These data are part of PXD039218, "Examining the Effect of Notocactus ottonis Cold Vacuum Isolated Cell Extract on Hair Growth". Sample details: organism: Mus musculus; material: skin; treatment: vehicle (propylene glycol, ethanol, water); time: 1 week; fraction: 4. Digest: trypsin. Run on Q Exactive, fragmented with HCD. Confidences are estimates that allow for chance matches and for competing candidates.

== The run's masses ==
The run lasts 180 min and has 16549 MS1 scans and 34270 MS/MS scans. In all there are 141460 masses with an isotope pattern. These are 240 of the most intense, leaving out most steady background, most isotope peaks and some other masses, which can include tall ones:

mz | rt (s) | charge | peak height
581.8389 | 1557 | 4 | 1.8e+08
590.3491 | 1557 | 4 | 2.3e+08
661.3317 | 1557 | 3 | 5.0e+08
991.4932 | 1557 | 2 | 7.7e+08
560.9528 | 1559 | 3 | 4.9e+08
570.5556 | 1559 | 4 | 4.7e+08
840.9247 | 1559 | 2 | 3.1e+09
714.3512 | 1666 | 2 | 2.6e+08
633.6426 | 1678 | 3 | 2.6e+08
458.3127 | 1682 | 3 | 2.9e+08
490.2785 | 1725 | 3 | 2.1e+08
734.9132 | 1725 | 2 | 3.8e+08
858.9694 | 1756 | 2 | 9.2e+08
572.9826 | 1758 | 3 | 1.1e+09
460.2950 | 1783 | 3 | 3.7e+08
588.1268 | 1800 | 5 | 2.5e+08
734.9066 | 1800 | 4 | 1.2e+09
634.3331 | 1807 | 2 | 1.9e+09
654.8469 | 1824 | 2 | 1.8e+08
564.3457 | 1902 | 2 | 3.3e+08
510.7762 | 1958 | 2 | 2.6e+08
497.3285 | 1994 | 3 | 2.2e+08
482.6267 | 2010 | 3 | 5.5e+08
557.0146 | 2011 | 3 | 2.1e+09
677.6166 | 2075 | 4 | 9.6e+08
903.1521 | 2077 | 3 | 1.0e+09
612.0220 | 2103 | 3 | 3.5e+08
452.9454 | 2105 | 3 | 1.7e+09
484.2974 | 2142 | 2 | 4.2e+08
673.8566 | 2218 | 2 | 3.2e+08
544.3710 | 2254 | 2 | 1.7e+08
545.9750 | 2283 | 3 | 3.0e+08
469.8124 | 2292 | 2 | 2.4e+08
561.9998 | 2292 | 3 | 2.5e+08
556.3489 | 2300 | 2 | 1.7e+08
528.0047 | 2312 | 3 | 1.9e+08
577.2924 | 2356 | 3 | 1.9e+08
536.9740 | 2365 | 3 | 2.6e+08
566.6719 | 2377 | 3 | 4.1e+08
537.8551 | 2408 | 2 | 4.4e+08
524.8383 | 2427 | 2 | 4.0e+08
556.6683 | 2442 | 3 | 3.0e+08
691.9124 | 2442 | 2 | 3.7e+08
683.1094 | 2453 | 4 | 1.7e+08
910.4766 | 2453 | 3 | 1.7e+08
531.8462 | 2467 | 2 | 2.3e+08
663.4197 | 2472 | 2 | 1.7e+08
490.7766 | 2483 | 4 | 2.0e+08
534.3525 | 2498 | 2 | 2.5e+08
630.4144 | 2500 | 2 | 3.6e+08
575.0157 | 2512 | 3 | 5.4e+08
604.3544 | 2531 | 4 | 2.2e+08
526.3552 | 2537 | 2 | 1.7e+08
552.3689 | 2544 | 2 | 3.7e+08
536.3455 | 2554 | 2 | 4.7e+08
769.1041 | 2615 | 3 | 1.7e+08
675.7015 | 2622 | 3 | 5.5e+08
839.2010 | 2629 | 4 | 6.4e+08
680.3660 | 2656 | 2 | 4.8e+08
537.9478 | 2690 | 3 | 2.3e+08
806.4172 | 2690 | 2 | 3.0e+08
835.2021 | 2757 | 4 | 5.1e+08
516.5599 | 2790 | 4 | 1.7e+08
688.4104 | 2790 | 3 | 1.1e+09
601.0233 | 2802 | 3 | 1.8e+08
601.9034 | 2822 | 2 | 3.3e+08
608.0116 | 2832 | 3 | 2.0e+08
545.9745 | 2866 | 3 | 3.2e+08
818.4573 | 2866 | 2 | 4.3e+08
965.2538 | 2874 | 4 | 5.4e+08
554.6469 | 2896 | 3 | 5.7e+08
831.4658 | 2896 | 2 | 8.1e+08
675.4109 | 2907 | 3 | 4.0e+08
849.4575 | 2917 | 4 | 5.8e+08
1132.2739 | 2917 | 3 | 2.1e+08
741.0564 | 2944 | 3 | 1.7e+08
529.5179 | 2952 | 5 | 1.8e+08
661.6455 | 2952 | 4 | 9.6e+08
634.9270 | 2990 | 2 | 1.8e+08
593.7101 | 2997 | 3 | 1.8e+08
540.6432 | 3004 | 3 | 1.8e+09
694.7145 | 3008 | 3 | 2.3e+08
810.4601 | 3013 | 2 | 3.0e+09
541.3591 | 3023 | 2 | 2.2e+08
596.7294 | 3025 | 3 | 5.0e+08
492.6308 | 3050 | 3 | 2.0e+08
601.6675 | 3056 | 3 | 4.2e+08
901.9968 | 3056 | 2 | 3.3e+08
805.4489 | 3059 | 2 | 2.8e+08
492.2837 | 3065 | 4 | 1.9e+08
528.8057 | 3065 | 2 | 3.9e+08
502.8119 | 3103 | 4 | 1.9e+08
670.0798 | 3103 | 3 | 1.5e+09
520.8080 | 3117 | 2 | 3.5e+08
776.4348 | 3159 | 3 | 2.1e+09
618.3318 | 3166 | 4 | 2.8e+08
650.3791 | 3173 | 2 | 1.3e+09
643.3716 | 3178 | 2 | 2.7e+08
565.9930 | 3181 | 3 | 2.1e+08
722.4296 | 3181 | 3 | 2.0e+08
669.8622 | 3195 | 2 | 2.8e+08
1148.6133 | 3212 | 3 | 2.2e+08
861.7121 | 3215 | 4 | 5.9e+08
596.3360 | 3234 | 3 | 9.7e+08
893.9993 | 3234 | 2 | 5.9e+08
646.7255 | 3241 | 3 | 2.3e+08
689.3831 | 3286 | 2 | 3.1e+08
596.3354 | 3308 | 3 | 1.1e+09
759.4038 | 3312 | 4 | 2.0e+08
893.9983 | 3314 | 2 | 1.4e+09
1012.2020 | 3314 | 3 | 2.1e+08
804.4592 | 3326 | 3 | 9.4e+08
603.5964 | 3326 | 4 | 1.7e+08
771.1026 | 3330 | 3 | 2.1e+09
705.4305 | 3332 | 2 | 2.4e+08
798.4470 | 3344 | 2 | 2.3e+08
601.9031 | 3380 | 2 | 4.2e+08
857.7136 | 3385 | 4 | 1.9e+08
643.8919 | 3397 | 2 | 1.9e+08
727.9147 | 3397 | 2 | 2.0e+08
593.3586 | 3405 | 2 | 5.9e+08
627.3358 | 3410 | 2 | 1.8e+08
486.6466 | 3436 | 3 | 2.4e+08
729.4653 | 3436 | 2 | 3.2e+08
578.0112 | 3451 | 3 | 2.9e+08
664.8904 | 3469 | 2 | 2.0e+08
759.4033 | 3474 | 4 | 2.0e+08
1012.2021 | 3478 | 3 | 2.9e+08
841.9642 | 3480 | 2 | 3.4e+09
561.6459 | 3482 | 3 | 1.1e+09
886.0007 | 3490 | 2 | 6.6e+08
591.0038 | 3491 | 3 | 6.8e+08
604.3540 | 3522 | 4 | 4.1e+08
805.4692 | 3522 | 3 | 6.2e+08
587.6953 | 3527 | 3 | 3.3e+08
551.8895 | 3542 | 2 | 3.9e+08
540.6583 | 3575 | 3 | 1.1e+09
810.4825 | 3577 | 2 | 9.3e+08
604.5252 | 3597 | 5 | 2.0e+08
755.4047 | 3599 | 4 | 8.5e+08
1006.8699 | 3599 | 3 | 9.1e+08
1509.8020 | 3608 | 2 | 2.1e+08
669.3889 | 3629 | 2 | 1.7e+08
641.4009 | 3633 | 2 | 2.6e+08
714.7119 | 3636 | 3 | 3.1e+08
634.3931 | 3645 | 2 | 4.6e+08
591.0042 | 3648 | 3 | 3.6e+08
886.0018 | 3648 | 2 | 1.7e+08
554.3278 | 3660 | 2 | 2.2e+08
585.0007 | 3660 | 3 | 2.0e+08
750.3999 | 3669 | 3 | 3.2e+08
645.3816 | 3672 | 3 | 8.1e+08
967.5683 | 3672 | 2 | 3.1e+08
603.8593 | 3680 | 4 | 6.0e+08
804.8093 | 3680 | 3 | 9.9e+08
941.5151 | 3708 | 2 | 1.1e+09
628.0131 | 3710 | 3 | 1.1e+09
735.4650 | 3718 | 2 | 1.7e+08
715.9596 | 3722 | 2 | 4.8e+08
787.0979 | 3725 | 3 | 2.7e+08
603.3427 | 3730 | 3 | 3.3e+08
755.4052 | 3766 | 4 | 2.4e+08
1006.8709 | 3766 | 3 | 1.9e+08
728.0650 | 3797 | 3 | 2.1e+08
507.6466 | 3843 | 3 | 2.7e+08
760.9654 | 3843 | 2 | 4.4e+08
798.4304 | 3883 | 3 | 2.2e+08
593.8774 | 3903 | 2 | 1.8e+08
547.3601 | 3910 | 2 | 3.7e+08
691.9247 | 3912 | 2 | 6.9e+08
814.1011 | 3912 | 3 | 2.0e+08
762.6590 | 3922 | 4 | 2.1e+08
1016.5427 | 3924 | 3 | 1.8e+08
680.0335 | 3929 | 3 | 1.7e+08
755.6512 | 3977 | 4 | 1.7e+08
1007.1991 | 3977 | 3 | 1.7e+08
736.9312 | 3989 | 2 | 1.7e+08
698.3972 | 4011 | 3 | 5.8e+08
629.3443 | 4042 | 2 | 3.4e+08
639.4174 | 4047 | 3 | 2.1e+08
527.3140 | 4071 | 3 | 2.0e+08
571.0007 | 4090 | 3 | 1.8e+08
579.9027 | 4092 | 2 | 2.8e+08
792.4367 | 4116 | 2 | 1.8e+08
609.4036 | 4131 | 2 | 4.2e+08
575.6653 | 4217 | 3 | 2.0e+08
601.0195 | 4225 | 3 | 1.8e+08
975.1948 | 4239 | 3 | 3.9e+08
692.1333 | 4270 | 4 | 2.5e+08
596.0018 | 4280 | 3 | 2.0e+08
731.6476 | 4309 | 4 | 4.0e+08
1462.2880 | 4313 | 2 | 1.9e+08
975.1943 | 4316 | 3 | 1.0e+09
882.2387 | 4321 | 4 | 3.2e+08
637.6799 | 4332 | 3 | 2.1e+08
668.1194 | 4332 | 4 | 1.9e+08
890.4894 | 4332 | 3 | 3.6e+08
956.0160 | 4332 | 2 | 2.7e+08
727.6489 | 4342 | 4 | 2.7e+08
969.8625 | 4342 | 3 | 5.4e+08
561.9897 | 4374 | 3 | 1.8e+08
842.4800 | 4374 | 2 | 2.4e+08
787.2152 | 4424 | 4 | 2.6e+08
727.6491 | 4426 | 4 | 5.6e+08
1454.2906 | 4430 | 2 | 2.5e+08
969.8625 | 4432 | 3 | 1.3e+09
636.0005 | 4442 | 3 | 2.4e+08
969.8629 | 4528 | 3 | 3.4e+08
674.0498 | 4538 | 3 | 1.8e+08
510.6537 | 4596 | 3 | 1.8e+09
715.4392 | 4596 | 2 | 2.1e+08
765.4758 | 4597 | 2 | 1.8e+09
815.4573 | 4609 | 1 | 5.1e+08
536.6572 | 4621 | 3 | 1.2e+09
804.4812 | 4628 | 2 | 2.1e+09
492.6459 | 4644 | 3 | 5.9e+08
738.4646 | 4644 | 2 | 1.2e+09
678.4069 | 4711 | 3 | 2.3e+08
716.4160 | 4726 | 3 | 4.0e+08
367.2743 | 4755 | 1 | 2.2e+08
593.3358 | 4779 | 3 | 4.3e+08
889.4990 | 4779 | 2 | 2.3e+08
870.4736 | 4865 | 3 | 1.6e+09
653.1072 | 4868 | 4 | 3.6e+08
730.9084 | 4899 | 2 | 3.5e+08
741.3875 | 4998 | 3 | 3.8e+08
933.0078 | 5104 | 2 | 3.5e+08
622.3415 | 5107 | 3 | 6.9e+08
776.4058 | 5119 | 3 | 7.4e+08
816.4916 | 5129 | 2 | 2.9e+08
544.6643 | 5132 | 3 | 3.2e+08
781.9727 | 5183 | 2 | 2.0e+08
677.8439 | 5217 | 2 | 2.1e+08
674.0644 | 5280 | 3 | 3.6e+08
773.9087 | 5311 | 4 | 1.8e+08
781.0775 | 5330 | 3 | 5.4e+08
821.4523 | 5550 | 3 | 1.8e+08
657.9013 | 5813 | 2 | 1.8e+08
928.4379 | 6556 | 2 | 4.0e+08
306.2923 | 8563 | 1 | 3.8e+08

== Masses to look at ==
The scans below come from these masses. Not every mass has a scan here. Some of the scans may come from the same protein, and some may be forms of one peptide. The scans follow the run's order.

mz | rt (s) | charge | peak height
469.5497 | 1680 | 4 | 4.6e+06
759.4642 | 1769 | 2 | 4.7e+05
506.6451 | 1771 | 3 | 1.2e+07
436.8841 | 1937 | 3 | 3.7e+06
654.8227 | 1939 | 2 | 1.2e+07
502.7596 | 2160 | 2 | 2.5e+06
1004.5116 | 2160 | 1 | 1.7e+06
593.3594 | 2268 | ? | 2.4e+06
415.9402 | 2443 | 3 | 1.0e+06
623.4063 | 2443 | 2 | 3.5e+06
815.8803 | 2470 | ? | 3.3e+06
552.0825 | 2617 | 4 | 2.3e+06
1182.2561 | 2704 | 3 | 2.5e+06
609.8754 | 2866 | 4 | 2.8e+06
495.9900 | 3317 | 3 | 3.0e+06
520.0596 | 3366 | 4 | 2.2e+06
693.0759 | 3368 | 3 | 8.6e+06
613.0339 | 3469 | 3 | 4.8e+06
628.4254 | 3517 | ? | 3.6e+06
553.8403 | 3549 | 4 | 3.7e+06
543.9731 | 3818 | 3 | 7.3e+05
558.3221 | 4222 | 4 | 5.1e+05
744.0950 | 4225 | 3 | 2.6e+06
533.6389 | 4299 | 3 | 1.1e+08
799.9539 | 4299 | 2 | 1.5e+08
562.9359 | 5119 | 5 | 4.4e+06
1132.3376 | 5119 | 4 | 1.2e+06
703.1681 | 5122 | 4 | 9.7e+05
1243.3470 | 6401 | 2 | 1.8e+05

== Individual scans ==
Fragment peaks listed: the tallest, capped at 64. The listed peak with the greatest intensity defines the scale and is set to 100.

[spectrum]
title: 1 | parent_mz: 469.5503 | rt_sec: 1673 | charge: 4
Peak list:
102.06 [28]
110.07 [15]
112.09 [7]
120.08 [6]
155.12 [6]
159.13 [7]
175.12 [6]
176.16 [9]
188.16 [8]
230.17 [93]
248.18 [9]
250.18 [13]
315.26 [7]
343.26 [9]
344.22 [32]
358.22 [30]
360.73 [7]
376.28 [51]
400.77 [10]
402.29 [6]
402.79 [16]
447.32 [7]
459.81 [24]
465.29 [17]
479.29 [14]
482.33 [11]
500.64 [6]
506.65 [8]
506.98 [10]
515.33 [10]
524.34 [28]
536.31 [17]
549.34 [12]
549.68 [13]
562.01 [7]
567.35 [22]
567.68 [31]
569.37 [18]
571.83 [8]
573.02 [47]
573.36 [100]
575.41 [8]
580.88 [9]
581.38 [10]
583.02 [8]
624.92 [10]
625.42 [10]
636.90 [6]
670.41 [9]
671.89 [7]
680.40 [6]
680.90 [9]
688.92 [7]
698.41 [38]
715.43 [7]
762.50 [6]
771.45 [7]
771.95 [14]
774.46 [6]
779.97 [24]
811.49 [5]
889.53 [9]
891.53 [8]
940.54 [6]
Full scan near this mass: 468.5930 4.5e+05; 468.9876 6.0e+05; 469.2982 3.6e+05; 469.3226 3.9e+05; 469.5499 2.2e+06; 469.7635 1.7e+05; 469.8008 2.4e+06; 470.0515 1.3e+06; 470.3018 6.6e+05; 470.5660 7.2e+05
Sequence: [TMT6plex]-LRSEIENAK[TMT6plex]K[TMT6plex], almost certain
Labelled peaks:
imm. E	102.06
imm. R-17	112.09
intact tag	230.17
b2^2+	250.18
a1	315.26
b1	343.26
b4^2+	358.22
y1	376.28
y3^2+	402.79
y4^2+	459.81
parent-17^4+	465.29
b6^2+	479.29
b2-17	482.33
b9^3+	500.64
y5-18^2+	515.33
y5^2+	524.34
b7^2+	536.31
b3-17	569.37
b8^2+	571.83
y6^2+	580.88
y6^2+ M+1	581.38
y8-17^2+	680.40
y8-17^2+ M+1	680.90
y8^2+	688.92
b4-17	698.41
b4	715.43
b5-17	811.49
b6-17	940.54

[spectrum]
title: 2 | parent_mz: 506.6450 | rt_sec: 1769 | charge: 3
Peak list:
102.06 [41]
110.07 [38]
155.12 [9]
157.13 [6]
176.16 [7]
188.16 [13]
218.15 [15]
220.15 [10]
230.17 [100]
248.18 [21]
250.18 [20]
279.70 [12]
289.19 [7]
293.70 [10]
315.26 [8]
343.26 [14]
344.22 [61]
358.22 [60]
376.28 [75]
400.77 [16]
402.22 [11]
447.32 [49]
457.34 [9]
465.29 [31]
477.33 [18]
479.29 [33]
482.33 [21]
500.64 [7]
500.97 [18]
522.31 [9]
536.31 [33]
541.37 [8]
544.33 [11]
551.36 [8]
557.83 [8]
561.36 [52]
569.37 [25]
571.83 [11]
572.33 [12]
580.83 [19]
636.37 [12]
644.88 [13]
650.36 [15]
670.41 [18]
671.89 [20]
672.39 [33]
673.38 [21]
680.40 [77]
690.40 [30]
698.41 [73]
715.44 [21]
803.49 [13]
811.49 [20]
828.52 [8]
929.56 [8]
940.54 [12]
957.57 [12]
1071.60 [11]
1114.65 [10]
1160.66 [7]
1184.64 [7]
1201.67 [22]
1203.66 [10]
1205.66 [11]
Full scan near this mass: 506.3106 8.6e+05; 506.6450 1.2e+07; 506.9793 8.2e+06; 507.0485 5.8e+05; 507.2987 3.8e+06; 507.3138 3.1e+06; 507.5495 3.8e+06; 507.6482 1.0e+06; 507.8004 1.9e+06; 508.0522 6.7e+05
Relative to scan 1, this peptide measures about 357.26 Da lighter. Recurring here: that scan's b1, b2^2+, b4, b4^2+, b6^2+, b7^2+ and y1.
Sequence: [TMT6plex]-LRSEIENAK[TMT6plex], almost certain
Labelled peaks:
imm. E	102.06
intact tag	230.17
b2^2+	250.18
b3^2+	293.70
a1	315.26
b1	343.26
b4^2+	358.22
y1	376.28
y2	447.32
b6^2+	479.29
b2-17	482.33
parent-18^3+	500.64
parent-17^3+	500.97
b7^2+	536.31
y3-17	544.33
y3	561.36
b3-17	569.37
y4-18	672.39
y4-17	673.38
y4	690.40
b4-17	698.41
b4	715.44
y5	803.49
b5-17	811.49
b5	828.52
a6	929.56
b6-17	940.54
b6	957.57
b7	1071.60

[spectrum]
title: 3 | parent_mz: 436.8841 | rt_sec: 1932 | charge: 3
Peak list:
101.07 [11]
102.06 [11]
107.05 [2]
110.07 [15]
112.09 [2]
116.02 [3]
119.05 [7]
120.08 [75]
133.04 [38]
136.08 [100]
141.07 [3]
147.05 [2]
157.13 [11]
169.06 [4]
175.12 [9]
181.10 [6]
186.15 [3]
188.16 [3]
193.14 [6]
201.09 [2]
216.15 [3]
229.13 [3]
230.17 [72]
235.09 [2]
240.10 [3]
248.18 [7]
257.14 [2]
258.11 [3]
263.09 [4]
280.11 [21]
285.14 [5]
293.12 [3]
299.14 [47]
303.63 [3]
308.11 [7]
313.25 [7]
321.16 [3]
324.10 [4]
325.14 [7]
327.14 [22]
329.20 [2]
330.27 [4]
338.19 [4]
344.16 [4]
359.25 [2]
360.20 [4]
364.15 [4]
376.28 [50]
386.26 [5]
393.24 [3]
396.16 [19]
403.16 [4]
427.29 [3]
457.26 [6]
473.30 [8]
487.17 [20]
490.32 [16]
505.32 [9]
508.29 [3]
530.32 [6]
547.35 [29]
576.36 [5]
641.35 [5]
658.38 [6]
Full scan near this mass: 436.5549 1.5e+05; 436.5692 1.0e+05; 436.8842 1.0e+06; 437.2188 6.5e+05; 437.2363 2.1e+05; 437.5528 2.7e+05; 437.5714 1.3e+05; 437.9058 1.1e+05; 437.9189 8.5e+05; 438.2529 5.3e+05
Sequence: YYC[Carbamidomethyl]FQGNK[TMT6plex], almost certain
Labelled peaks:
imm. Q	101.07
imm. F	120.08
imm. C(cam)	133.04
imm. Y	136.08
intact tag	230.17
internal-C[Carbamidomethyl]F-28	280.11
a2	299.14
internal-C[Carbamidomethyl]F	308.11
internal-YC[Carbamidomethyl]	324.10
b2	327.14
y1-17	359.25
y1	376.28
y2-17	473.30
b3	487.17
y2	490.32
y3-17	530.32
y3	547.35
y4-17	658.38

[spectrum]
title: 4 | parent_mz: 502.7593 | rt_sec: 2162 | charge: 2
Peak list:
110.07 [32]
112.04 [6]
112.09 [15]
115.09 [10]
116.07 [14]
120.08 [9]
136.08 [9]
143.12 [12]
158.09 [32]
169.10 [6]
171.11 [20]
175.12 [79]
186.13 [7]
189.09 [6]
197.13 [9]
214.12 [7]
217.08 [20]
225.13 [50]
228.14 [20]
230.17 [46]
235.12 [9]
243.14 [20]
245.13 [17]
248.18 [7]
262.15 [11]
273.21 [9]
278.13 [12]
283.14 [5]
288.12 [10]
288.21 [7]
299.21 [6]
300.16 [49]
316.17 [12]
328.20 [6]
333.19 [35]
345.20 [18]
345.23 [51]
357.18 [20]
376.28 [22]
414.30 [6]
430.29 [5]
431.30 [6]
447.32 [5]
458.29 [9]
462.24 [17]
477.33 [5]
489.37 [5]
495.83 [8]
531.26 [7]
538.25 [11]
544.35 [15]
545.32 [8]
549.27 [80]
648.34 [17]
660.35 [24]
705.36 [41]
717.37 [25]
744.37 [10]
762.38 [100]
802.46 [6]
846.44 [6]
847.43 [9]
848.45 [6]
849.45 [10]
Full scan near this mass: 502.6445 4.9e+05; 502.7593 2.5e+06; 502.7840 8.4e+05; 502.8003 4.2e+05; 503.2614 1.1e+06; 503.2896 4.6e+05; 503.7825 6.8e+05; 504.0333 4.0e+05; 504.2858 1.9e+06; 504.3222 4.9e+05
Sequence: [Acetyl]-SLGGVSEASR, almost certain
Labelled peaks:
imm. R-17	112.09
internal-LG-28	143.12
y1-17	158.09
internal-LG	171.11
y1	175.12
internal-SE-28	189.09
internal-GGV	214.12
internal-SE	217.08
b2-18	225.13
internal-LGG	228.14
b2	243.14
y2-17	245.13
y2	262.15
internal-SEA	288.12
b3	300.16
y3-17	316.17
y3	333.19
b4	357.18
y4	462.24
y5-18	531.26
y5	549.27
y6	648.34
y7	705.36
y8-18	744.37
y8	762.38

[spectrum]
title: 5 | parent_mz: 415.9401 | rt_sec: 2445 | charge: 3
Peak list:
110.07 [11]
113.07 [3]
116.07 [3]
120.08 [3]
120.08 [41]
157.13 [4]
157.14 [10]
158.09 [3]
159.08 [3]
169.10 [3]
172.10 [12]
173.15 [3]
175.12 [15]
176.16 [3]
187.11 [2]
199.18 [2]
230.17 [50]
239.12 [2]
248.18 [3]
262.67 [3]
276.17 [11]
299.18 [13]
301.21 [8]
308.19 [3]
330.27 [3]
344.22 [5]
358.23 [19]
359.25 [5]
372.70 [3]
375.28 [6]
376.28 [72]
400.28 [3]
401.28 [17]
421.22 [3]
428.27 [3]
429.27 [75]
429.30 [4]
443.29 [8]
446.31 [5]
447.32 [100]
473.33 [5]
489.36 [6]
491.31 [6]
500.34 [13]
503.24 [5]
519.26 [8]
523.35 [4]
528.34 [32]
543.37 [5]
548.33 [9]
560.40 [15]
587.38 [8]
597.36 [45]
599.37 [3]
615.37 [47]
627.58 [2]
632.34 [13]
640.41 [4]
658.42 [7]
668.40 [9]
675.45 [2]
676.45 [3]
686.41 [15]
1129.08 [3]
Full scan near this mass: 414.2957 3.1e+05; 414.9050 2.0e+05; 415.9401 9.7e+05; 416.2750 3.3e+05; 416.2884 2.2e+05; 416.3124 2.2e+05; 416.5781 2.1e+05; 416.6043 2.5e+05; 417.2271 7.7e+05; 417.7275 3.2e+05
Sequence: [TMT6plex]-AGAVSALAK[TMT6plex], almost certain
Labelled peaks:
internal-SA	159.08
internal-VS-18	169.10
internal-VS	187.11
intact tag	230.17
b1	301.21
b2	358.23
y1-17	359.25
y1	376.28
a3	401.28
b3	429.27
y2	447.32
a4	500.34
b4	528.34
y3-17	543.37
y3	560.40
a5	587.38
b5-18	597.36
b5	615.37
a6	658.42
b6-18	668.40
b6	686.41

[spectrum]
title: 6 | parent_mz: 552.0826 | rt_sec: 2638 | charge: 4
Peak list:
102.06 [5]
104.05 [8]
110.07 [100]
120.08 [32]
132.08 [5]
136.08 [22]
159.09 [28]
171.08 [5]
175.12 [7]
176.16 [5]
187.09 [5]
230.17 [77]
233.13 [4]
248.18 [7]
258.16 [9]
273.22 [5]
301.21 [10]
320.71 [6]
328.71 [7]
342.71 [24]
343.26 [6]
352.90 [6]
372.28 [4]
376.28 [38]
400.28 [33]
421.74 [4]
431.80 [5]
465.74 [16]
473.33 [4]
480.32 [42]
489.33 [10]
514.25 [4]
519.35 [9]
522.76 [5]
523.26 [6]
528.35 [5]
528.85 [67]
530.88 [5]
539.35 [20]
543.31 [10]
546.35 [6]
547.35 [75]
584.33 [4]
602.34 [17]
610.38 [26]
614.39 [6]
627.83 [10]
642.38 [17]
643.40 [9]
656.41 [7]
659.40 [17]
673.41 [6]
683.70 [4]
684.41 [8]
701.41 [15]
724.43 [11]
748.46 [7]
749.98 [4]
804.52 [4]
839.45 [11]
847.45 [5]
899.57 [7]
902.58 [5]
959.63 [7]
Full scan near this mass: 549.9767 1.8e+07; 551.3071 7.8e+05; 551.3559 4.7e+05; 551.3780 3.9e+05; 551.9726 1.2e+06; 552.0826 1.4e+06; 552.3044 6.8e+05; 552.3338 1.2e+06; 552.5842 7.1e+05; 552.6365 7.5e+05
Sequence: EDK[TMT6plex]VWVYPPEK[TMT6plex]K[TMT6plex], almost certain
Labelled peaks:
a1	102.06
imm. Y	136.08
imm. W	159.09
intact tag	230.17
y5^3+	352.90
y1	376.28
y3^2+	431.80
y4^2+	480.32
y5^2+	528.85
b3-18	584.33
b3	602.34
y6^2+	610.38
a4	673.41
b4	701.41
y4	959.63

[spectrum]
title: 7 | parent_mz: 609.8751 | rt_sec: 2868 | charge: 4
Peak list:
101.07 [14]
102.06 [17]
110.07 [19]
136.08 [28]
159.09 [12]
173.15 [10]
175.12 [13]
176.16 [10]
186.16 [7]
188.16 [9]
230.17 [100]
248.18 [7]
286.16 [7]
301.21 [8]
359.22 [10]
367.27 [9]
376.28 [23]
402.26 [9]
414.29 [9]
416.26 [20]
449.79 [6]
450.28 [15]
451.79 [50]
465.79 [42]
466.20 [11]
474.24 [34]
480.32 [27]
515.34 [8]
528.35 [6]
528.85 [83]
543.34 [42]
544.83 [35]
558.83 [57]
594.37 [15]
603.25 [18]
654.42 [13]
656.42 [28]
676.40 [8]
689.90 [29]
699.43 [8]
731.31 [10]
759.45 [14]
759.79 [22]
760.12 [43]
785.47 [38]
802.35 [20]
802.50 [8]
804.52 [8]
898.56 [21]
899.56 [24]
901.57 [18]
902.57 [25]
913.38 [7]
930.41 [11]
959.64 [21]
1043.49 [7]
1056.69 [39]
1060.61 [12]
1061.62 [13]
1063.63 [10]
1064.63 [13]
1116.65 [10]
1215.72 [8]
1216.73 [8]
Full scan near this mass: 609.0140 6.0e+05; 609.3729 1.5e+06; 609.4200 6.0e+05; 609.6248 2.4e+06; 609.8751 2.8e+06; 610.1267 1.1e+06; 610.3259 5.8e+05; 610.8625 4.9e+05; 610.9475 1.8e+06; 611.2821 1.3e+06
Sequence: [TMT6plex]-EDK[TMT6plex]VWVYPPEK[TMT6plex]K[TMT6plex] at M+2, almost certain
Labelled peaks:
imm. E	102.06
imm. Y	136.08
imm. W	159.09
intact tag	230.17
b1	359.22
y2^2+	367.27
y1	376.28
b3^2+	416.26
b4^2+	465.79
b2	474.24
y4^2+	480.32
y5^2+	528.85
b5^2+	558.83
y10^3+	654.42
b7^2+	689.90
y4	959.64
y5	1056.69
b5	1116.65
b6	1215.72
b6 M+1	1216.73

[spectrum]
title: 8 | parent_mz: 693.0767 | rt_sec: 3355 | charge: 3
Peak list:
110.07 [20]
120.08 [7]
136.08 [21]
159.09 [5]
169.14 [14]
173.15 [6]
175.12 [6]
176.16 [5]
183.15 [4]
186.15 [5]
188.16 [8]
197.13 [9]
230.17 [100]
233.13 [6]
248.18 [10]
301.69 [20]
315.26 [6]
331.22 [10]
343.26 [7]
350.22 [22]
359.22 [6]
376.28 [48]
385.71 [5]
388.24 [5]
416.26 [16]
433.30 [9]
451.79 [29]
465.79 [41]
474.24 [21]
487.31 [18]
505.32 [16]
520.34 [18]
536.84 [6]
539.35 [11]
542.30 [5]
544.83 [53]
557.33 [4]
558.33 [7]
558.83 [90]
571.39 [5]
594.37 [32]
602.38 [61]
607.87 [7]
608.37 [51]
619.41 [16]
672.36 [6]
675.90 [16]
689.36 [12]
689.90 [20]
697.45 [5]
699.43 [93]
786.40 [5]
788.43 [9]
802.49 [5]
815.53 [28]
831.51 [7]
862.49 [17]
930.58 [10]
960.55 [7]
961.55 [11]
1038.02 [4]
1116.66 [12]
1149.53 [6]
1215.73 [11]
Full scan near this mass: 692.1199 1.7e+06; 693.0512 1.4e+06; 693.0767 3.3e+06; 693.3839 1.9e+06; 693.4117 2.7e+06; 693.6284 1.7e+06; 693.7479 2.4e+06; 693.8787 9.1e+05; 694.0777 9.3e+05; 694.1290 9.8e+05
Sequence: [TMT6plex]-EDK[TMT6plex]VWVYPPEK[TMT6plex], almost certain
Labelled peaks:
imm. Y	136.08
imm. W	159.09
intact tag	230.17
y3^2+	301.69
a1	331.22
y4^2+	350.22
b1	359.22
y1	376.28
b3^2+	416.26
b4^2+	465.79
b2	474.24
y2-18	487.31
y2	505.32
b5^2+	558.83
y3	602.38
b6^2+	608.37
b7^2+	689.90
y4	699.43
y9^2+	802.49
b3	831.51
y5	862.49
b4	930.58
b5	1116.66
b6	1215.73
Probable second peptide in the scan: [TMT6plex]-TPC[Carbamidomethyl]TVSC[Carbamidomethyl]NIPVVSGK[TMT6plex], 3+, precursor 693.05. Ions: y2 433.30, y3 520.34, y4 619.41, b4 689.36, b5 788.43, y6 815.53, b8 1149.53

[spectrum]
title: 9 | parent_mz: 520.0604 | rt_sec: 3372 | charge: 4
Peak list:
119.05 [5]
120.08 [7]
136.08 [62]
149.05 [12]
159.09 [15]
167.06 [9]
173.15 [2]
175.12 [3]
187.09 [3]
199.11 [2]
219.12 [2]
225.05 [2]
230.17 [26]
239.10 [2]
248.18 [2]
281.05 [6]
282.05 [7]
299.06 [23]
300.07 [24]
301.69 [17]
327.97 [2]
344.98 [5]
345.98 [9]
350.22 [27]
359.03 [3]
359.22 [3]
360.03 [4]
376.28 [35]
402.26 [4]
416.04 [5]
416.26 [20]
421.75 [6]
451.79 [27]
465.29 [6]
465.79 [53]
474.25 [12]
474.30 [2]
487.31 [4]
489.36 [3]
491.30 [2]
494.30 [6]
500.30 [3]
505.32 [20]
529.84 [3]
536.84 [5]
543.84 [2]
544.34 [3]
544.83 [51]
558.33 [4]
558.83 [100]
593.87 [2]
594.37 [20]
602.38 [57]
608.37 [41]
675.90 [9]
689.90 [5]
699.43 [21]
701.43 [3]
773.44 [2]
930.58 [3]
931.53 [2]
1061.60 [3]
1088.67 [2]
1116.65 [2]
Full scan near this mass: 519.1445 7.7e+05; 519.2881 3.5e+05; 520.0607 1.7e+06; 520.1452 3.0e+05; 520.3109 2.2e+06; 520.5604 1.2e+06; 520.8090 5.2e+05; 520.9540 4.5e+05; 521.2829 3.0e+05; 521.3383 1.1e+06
The same neutral mass as scan 8, in a different charge state and at about the same time. Shared peaks include scan 8's b6^2+, b7^2+, y1, y2, y3, y3^2+, y4 and y4^2+.
Sequence: [TMT6plex]-EDK[TMT6plex]VWVYPPEK[TMT6plex], almost certain
Labelled peaks:
imm. Y	136.08
imm. W	159.09
intact tag	230.17
y3^2+	301.69
y4^2+	350.22
b1	359.22
y1	376.28
b3^2+	416.26
b4^2+	465.79
b2	474.25
y2-18	487.31
y2	505.32
b5^2+	558.83
y3	602.38
b6^2+	608.37
b7^2+	689.90
y4	699.43
b4	930.58
a5	1088.67
b5	1116.65

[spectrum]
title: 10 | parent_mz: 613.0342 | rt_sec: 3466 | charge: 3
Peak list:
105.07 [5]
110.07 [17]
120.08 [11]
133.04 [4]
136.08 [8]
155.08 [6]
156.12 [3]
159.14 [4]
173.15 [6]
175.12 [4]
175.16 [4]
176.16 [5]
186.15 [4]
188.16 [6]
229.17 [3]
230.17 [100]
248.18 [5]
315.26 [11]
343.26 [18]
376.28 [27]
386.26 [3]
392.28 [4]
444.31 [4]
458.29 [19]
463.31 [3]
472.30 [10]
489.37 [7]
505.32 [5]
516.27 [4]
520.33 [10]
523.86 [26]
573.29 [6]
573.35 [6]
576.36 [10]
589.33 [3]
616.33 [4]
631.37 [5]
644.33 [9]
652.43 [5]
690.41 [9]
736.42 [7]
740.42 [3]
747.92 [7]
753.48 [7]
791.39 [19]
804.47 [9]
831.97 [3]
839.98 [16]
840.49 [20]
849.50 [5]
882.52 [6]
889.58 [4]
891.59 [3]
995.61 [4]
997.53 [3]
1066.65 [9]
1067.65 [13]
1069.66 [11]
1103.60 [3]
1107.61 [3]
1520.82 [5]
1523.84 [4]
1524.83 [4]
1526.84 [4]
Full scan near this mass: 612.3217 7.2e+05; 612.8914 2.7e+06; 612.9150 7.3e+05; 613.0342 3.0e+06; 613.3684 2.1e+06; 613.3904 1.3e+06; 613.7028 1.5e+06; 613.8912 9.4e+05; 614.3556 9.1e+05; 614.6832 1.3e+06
Sequence: [TMT6plex]-LDMSDLK[TMT6plex]AEK[TMT6plex], almost certain
Labelled peaks:
intact tag	230.17
a1	315.26
b1	343.26
y1	376.28
b2	458.29
y2	505.32
y5^2+	523.86
y3	576.36
b3	589.33
b7^2+	631.37
y8^2+	690.41
y9^2+	747.92
b5	791.39

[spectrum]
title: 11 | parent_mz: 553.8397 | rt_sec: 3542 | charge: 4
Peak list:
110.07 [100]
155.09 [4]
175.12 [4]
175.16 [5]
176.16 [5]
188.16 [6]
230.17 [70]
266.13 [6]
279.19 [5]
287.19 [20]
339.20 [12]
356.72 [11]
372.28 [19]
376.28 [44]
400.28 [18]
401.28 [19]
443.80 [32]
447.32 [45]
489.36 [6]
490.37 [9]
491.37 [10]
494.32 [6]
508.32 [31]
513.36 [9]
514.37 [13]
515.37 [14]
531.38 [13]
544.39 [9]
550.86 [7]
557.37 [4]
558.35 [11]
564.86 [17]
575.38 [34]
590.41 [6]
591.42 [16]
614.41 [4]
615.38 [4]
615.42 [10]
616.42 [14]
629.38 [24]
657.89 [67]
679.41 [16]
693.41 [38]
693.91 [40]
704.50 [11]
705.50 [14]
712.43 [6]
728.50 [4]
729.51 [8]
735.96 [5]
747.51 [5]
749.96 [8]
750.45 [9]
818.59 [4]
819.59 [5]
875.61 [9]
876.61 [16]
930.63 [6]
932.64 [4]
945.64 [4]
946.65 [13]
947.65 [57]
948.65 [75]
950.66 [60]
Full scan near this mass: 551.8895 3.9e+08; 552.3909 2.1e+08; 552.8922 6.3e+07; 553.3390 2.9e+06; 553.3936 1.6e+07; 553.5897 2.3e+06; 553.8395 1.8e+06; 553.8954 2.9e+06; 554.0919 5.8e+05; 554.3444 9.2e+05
Sequence: [TMT6plex]-AK[TMT6plex]LDELEGALHQAK[TMT6plex] at M+2, almost certain
Labelled peaks:
imm. H	110.07
intact tag	230.17
y4^2+	356.72
y1	376.28
b4^2+	443.80
y2	447.32
b5^2+	508.32
y3-18	557.37
y3-17	558.35
b6^2+	564.86
y3	575.38
b7^2+	629.38
b8^2+	657.89
b9^2+	693.41
b9^2+ M+1	693.91
y4	712.43
b10^2+	749.96
b10^2+ M+1	750.45

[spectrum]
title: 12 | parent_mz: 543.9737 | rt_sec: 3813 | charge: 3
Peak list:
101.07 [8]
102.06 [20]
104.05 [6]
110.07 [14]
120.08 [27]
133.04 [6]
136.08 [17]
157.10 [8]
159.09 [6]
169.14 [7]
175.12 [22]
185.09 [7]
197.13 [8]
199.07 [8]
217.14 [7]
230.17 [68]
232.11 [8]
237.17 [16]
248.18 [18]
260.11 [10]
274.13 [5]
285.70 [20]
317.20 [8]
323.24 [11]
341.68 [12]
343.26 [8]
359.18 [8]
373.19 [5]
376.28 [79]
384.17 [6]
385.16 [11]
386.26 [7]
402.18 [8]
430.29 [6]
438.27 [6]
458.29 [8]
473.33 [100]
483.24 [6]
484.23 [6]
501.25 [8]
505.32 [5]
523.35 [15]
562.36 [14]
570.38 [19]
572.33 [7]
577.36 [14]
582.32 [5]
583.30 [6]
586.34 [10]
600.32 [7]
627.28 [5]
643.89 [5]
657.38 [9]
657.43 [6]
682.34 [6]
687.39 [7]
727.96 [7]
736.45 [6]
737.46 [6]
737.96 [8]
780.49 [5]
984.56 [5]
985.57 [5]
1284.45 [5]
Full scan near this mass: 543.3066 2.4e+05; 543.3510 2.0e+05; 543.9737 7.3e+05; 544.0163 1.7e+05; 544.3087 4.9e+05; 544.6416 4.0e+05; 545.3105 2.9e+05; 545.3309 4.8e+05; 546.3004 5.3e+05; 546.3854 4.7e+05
Sequence: QIC[Carbamidomethyl]VVMLESPPK[TMT6plex], almost certain
Labelled peaks:
a1	101.07
imm. E	102.06
imm. M	104.05
imm. C(cam)	133.04
intact tag	230.17
y2^2+	237.17
y3^2+	285.70
internal-C[Carbamidomethyl]VV	359.18
internal-IC[Carbamidomethyl]V	373.19
y1	376.28
b3-18	384.17
b3-17	385.16
b3	402.18
y2	473.33
b4-18	483.24
b4-17	484.23
b4	501.25
y3	570.38
a5	572.33
b5-18	582.32
b5-17	583.30
b5	600.32
y4	657.43

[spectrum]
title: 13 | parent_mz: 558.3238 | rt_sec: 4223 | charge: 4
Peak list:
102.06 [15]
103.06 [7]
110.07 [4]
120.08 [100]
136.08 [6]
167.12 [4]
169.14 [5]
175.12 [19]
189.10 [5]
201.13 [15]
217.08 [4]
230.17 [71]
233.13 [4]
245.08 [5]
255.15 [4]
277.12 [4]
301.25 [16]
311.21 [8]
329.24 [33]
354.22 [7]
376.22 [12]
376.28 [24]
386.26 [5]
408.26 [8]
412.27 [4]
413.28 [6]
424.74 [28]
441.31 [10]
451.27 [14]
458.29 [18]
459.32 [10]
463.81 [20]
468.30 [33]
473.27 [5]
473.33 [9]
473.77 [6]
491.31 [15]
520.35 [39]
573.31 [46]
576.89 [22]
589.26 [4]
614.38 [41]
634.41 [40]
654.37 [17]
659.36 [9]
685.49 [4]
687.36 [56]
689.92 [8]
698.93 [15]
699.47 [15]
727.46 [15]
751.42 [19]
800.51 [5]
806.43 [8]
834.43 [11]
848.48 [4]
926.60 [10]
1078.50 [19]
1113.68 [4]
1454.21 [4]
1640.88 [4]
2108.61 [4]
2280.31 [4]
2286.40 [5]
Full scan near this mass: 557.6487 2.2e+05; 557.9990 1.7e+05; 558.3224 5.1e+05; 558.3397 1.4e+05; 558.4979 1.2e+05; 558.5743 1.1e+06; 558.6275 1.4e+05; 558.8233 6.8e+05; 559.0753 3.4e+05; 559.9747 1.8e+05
Sequence: [TMT6plex]-VEDNFEDIITK[TMT6plex]PPVR, almost certain
Labelled peaks:
imm. E	102.06
imm. F	120.08
y1	175.12
internal-ED-28	217.08
intact tag	230.17
internal-ED	245.08
internal-FE	277.12
a1	301.25
b1	329.24
y3-17	354.22
y5^2+	413.28
internal-TK[TMT6plex]-18	441.31
y4-17	451.27
b2	458.29
internal-TK[TMT6plex]	459.32
y6^2+	463.81
y4	468.30
y7^2+	520.35
b3	573.31
y8^2+	576.89
y9^2+	634.41
a4	659.36
internal-IITK[TMT6plex]	685.49
b4	687.36
y10-18^2+	689.92
y10^2+	698.93
a5	806.43
b5	834.43
y6	926.60
b7	1078.50

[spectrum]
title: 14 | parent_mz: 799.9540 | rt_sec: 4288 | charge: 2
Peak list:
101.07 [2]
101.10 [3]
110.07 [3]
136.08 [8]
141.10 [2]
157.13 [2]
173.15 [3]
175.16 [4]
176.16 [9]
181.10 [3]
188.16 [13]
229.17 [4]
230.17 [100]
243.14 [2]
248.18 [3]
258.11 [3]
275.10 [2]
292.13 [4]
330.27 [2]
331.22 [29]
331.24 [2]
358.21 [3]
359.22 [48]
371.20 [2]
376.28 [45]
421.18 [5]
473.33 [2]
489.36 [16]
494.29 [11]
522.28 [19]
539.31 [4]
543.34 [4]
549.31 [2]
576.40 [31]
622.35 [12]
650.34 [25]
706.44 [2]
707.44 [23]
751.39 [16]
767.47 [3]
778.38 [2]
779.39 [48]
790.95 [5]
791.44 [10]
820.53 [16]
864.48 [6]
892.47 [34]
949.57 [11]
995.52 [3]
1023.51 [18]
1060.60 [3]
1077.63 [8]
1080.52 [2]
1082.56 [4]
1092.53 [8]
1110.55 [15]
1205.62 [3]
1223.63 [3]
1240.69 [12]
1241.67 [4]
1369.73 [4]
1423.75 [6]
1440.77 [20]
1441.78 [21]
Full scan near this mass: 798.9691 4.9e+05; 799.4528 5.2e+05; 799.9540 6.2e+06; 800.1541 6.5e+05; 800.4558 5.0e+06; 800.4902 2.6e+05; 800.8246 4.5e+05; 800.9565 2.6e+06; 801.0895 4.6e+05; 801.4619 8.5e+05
Sequence: [TMT6plex]-EYQELMSLK[TMT6plex], almost certain
Labelled peaks:
imm. Q	101.07
imm. Y	136.08
intact tag	230.17
internal-EL	243.14
internal-QE	258.11
internal-YQ	292.13
a1	331.22
b1	359.22
internal-QEL	371.20
y1	376.28
internal-YQE	421.18
y2	489.36
a2	494.29
b2	522.28
y3	576.40
a3	622.35
b3	650.34
y4	707.44
a4	751.39
b4	779.39
parent-18^2+	790.95
parent-17^2+	791.44
y5	820.53
a5	864.48
b5	892.47
y6	949.57
a6	995.52
b6	1023.51
y7-17	1060.60
y7	1077.63
a7	1082.56
b7-18	1092.53
b7	1110.55
b8-18	1205.62
b8	1223.63
y8	1240.69

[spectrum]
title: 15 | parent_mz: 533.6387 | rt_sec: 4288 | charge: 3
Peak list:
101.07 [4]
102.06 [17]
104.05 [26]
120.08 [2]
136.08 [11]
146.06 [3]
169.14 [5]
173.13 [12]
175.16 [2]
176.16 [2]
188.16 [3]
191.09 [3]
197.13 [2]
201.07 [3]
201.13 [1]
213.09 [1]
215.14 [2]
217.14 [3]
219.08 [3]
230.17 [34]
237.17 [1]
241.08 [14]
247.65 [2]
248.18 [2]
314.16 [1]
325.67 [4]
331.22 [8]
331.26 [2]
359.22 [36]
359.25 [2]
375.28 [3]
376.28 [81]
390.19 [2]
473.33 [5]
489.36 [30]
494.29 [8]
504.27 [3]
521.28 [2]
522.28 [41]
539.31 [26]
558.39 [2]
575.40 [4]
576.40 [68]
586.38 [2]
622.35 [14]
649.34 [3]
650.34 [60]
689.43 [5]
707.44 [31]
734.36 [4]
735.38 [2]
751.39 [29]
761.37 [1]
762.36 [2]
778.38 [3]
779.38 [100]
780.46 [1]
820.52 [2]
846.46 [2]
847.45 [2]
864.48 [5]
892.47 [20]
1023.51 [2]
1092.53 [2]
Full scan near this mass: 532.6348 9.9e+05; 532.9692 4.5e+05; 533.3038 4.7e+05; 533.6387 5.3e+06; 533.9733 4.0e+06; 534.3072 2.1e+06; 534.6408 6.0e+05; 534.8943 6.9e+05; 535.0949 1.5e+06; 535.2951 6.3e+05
The same neutral mass as scan 14, at another charge and at about the same time. Recurring here: scan 14's b4, b5, b6, y1, y2, y3, y4 and y5.
Sequence: [TMT6plex]-EYQELMSLK[TMT6plex], almost certain
Labelled peaks:
imm. Q	101.07
imm. E	102.06
imm. M	104.05
imm. Y	136.08
internal-SL-28	173.13
internal-MS-28	191.09
internal-MS-18	201.07
internal-SL	201.13
internal-MS	219.08
intact tag	230.17
a1	331.22
b1	359.22
y1-17	359.25
y1	376.28
y2	489.36
a2	494.29
b2-18	504.27
b2	522.28
y3-18	558.39
y3	576.40
a3	622.35
b3	650.34
y4-18	689.43
y4	707.44
a4	751.39
b4-18	761.37
b4-17	762.36
b4	779.38
y5	820.52
a5	864.48
b5	892.47
b6	1023.51
b7-18	1092.53

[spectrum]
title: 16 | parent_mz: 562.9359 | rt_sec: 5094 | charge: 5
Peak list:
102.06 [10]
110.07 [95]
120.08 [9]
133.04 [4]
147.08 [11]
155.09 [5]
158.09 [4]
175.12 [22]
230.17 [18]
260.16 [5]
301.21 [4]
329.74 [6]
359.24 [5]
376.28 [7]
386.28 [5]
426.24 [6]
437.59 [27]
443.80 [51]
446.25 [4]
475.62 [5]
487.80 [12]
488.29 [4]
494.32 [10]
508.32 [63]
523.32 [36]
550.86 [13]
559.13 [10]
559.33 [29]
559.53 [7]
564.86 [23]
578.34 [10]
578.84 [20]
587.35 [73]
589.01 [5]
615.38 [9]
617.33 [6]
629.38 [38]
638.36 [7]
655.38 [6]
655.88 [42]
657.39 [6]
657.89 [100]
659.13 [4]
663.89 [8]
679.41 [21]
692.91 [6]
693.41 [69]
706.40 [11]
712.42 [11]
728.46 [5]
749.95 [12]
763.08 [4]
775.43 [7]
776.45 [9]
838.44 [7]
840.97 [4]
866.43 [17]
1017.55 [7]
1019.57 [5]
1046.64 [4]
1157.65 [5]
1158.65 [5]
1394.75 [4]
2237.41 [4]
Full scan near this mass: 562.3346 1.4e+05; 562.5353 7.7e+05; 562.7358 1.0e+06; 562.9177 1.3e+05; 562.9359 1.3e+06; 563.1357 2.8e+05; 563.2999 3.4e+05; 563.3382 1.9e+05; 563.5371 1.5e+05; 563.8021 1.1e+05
Sequence: [TMT6plex]-AK[TMT6plex]LDELEGALHQAK[TMT6plex]EELAR at M+2, almost certain
Labelled peaks:
imm. E	102.06
imm. H	110.07
y1-17	158.09
y1	175.12
intact tag	230.17
b1	301.21
b2^2+	329.74
y3	359.24
b3^2+	386.28
y9^3+	437.59
b4^2+	443.80
y6^2+	487.80
y4	488.29
b5^2+	508.32
y7^2+	523.32
parent-17^5+	559.13
parent-17^5+ M+1	559.33
parent-17^5+ M+2	559.53
b6^2+	564.86
y8-18^2+	578.34
y8-17^2+	578.84
y8^2+	587.35
y5	617.33
b7^2+	629.38
y9^2+	655.88
b8^2+	657.89
b9^2+	693.41
y10^2+	712.42
b10^2+	749.95
y12^2+	776.45
y13^2+	840.97

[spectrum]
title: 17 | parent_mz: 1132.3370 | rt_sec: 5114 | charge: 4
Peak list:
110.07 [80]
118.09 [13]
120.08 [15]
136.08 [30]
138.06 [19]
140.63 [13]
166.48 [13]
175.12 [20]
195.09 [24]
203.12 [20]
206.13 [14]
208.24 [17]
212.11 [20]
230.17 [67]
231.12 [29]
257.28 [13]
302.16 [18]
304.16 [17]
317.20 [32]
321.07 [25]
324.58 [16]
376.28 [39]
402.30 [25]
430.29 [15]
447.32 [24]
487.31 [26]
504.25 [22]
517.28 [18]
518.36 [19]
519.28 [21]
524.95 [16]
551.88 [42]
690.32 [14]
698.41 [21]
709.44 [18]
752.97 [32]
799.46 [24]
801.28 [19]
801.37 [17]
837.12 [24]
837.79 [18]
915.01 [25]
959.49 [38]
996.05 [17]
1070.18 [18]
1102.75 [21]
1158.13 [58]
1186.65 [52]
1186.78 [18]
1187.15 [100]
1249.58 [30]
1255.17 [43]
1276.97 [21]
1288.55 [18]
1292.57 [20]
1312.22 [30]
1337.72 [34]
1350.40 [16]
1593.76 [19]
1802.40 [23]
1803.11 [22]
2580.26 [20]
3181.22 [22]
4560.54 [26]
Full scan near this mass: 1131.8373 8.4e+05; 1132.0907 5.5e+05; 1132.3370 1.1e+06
Sequence: [TMT6plex]-SLGPNTC[Carbamidomethyl]SSN[Deamidated]GSSLYFIHGPNLYC[Carbamidomethyl]YSSIDK[TMT6plex]LNAAK[TMT6plex] at M+2, highly likely
Labelled peaks:
imm. H	110.07
imm. F	120.08
imm. Y	136.08
internal-HG	195.09
internal-PN	212.11
intact tag	230.17
b1	317.20
y1	376.28
a2	402.30
b2	430.29
y2	447.32
b3	487.31
y3	518.36
y6^2+	551.88
b5	698.41
y9^2+	709.44
y10^2+	752.97
b6	799.46
y18^3+	837.12
b7	959.49
y13^2+	996.05
y6	1102.75
y16^2+	1158.13
y17^2+	1186.65
y17^2+ M+1	1187.15
y18^2+	1255.17

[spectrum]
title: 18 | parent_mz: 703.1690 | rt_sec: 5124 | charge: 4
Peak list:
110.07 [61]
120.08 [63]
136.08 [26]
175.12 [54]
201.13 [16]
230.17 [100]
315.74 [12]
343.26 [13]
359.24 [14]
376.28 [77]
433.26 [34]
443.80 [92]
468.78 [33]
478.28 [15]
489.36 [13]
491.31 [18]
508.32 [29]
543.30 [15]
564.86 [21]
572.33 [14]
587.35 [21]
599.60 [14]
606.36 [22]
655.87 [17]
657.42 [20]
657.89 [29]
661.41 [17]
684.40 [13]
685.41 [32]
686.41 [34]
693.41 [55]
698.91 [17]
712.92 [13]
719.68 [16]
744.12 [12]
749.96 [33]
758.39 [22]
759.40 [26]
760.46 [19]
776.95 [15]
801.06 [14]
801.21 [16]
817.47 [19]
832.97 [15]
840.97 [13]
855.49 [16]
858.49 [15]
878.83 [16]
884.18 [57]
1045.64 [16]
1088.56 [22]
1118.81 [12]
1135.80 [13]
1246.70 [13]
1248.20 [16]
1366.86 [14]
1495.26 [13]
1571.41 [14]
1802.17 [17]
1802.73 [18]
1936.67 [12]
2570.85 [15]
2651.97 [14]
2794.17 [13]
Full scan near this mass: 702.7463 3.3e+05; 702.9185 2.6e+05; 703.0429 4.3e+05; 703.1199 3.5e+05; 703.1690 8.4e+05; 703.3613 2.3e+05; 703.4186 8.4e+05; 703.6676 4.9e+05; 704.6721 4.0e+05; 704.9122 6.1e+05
Sequence: [TMT6plex]-AK[TMT6plex]LDELEGALHQAK[TMT6plex]EELAR at M+1, almost certain
Labelled peaks:
imm. H	110.07
y1	175.12
intact tag	230.17
y3	359.24
b4^2+	443.80
b5^2+	508.32
b6^2+	564.86
y8^2+	587.35
y9^2+	655.87
b8^2+	657.89
b9-18^2+	684.40
internal-QAK[TMT6plex]E	686.41
b9^2+	693.41
b10^2+	749.96
b16^3+	817.47
y13^2+	840.97
y7	1045.64

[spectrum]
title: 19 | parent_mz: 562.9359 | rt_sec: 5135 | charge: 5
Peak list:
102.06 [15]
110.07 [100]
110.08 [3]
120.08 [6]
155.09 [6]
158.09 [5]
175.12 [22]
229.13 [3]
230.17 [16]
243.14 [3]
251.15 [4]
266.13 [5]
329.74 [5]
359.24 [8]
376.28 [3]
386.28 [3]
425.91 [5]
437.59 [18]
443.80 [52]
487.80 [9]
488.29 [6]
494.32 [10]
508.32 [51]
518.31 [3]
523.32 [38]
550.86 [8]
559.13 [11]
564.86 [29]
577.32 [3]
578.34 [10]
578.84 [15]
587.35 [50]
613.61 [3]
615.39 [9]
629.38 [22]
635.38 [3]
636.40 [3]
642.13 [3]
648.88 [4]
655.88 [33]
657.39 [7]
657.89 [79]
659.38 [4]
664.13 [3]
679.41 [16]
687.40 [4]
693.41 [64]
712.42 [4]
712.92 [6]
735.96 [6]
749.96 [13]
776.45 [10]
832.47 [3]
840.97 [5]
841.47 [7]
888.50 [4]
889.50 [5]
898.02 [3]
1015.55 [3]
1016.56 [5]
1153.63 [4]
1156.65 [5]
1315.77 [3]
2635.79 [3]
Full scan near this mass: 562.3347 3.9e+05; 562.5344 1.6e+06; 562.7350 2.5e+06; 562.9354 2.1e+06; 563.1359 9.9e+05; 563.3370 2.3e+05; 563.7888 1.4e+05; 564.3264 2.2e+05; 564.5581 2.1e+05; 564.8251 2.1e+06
Sequence: [TMT6plex]-AK[TMT6plex]LDELEGALHQAK[TMT6plex]EELAR at M+2, almost certain
Labelled peaks:
imm. E	102.06
imm. H	110.07
y1-17	158.09
y1	175.12
y2-17	229.13
intact tag	230.17
internal-EL	243.14
internal-LH	251.15
internal-HQ	266.13
b2^2+	329.74
y3	359.24
b3^2+	386.28
y9^3+	437.59
b4^2+	443.80
y6^2+	487.80
y4	488.29
b5^2+	508.32
y7^2+	523.32
parent-17^5+	559.13
b6^2+	564.86
y8-18^2+	578.34
y8-17^2+	578.84
y8^2+	587.35
b7^2+	629.38
b8-18^2+	648.88
y9^2+	655.88
b8^2+	657.89
internal-AK[TMT6plex]EE	687.40
b9^2+	693.41
y10^2+	712.42
y10^2+ M+1	712.92
b10^2+	749.96
y12^2+	776.45
y13-17^2+	832.47
y13^2+	840.97
y13^2+ M+1	841.47

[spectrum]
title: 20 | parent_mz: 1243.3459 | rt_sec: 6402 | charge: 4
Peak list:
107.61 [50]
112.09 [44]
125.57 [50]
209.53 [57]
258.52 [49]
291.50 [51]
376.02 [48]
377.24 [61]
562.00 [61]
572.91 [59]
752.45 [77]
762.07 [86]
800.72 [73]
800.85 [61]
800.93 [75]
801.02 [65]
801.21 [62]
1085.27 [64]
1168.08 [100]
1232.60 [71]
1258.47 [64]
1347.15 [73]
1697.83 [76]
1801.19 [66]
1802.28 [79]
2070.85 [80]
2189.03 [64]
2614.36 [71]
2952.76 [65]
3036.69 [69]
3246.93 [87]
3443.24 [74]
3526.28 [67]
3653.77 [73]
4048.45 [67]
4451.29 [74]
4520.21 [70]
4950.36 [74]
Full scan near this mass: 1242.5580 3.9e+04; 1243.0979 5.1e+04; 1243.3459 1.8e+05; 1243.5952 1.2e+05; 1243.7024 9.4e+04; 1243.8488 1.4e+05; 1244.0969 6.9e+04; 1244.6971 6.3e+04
Sequence: unknown

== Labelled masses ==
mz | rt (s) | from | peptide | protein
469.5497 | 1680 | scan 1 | [TMT6plex]-LRSEIENAK[TMT6plex]K[TMT6plex] | Krt71 (or a close relative)
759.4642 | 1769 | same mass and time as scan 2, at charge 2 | [TMT6plex]-LRSEIENAK[TMT6plex] | Krt71 (or a close relative)
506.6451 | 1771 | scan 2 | [TMT6plex]-LRSEIENAK[TMT6plex] | Krt71 (or a close relative)
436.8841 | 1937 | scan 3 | YYC[Carbamidomethyl]FQGNK[TMT6plex] | Hpx
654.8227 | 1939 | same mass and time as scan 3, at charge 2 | YYC[Carbamidomethyl]FQGNK[TMT6plex] | Hpx
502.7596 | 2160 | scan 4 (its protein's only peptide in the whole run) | [Acetyl]-SLGGVSEASR | Stfa1 (rests on one peptide)
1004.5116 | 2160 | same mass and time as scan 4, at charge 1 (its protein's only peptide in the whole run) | [Acetyl]-SLGGVSEASR | Stfa1 (rests on one peptide)
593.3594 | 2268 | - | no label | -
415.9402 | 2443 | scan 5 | [TMT6plex]-AGAVSALAK[TMT6plex] | Copg1
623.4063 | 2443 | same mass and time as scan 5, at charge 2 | [TMT6plex]-AGAVSALAK[TMT6plex] | Copg1
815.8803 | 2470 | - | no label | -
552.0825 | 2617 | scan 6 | EDK[TMT6plex]VWVYPPEK[TMT6plex]K[TMT6plex] | Hpx
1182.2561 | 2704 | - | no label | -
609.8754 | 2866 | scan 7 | [TMT6plex]-EDK[TMT6plex]VWVYPPEK[TMT6plex]K[TMT6plex] at M+2 | Hpx
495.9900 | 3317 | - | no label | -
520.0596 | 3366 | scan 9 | [TMT6plex]-EDK[TMT6plex]VWVYPPEK[TMT6plex] | Hpx
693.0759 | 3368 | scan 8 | [TMT6plex]-EDK[TMT6plex]VWVYPPEK[TMT6plex] | Hpx
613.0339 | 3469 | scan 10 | [TMT6plex]-LDMSDLK[TMT6plex]AEK[TMT6plex] | Scd1 (or a close relative)
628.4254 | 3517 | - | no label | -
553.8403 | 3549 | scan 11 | [TMT6plex]-AK[TMT6plex]LDELEGALHQAK[TMT6plex] at M+2 | Krt71 (or a close relative)
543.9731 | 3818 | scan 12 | QIC[Carbamidomethyl]VVMLESPPK[TMT6plex] | Pcbp2 (or a close relative)
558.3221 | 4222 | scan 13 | [TMT6plex]-VEDNFEDIITK[TMT6plex]PPVR | Dync1li1
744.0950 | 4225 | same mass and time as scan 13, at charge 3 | [TMT6plex]-VEDNFEDIITK[TMT6plex]PPVR | Dync1li1
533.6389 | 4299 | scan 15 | [TMT6plex]-EYQELMSLK[TMT6plex] | Krt71 (or a close relative)
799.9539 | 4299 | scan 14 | [TMT6plex]-EYQELMSLK[TMT6plex] | Krt71 (or a close relative)
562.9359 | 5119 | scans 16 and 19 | [TMT6plex]-AK[TMT6plex]LDELEGALHQAK[TMT6plex]EELAR at M+2 | Krt71 (or a close relative)
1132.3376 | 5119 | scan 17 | [TMT6plex]-SLGPNTC[Carbamidomethyl]SSN[Deamidated]GSSLYFIHGPNLYC[Carbamidomethyl]YSSIDK[TMT6plex]LNAAK[TMT6plex] at M+2 | Hpx
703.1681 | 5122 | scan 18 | [TMT6plex]-AK[TMT6plex]LDELEGALHQAK[TMT6plex]EELAR at M+1 | Krt71 (or a close relative)
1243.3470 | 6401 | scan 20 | no label | -

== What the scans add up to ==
- Scans 1, 2, 11, 14, 15, 16, 18 and 19: 5 peptides of Keratin, type II cytoskeletal 71 (Krt71, Q9R0H5, Mus musculus). These scans cover residues 359-368, 393-411 and 415-423 of its 524 residues.
- Scans 3, 6, 7, 8, 9 and 17: 4 peptides of Hemopexin (Hpx, Q91X72, Mus musculus). These scans cover residues 112-123, 197-204 and 410-444 of its 460 residues.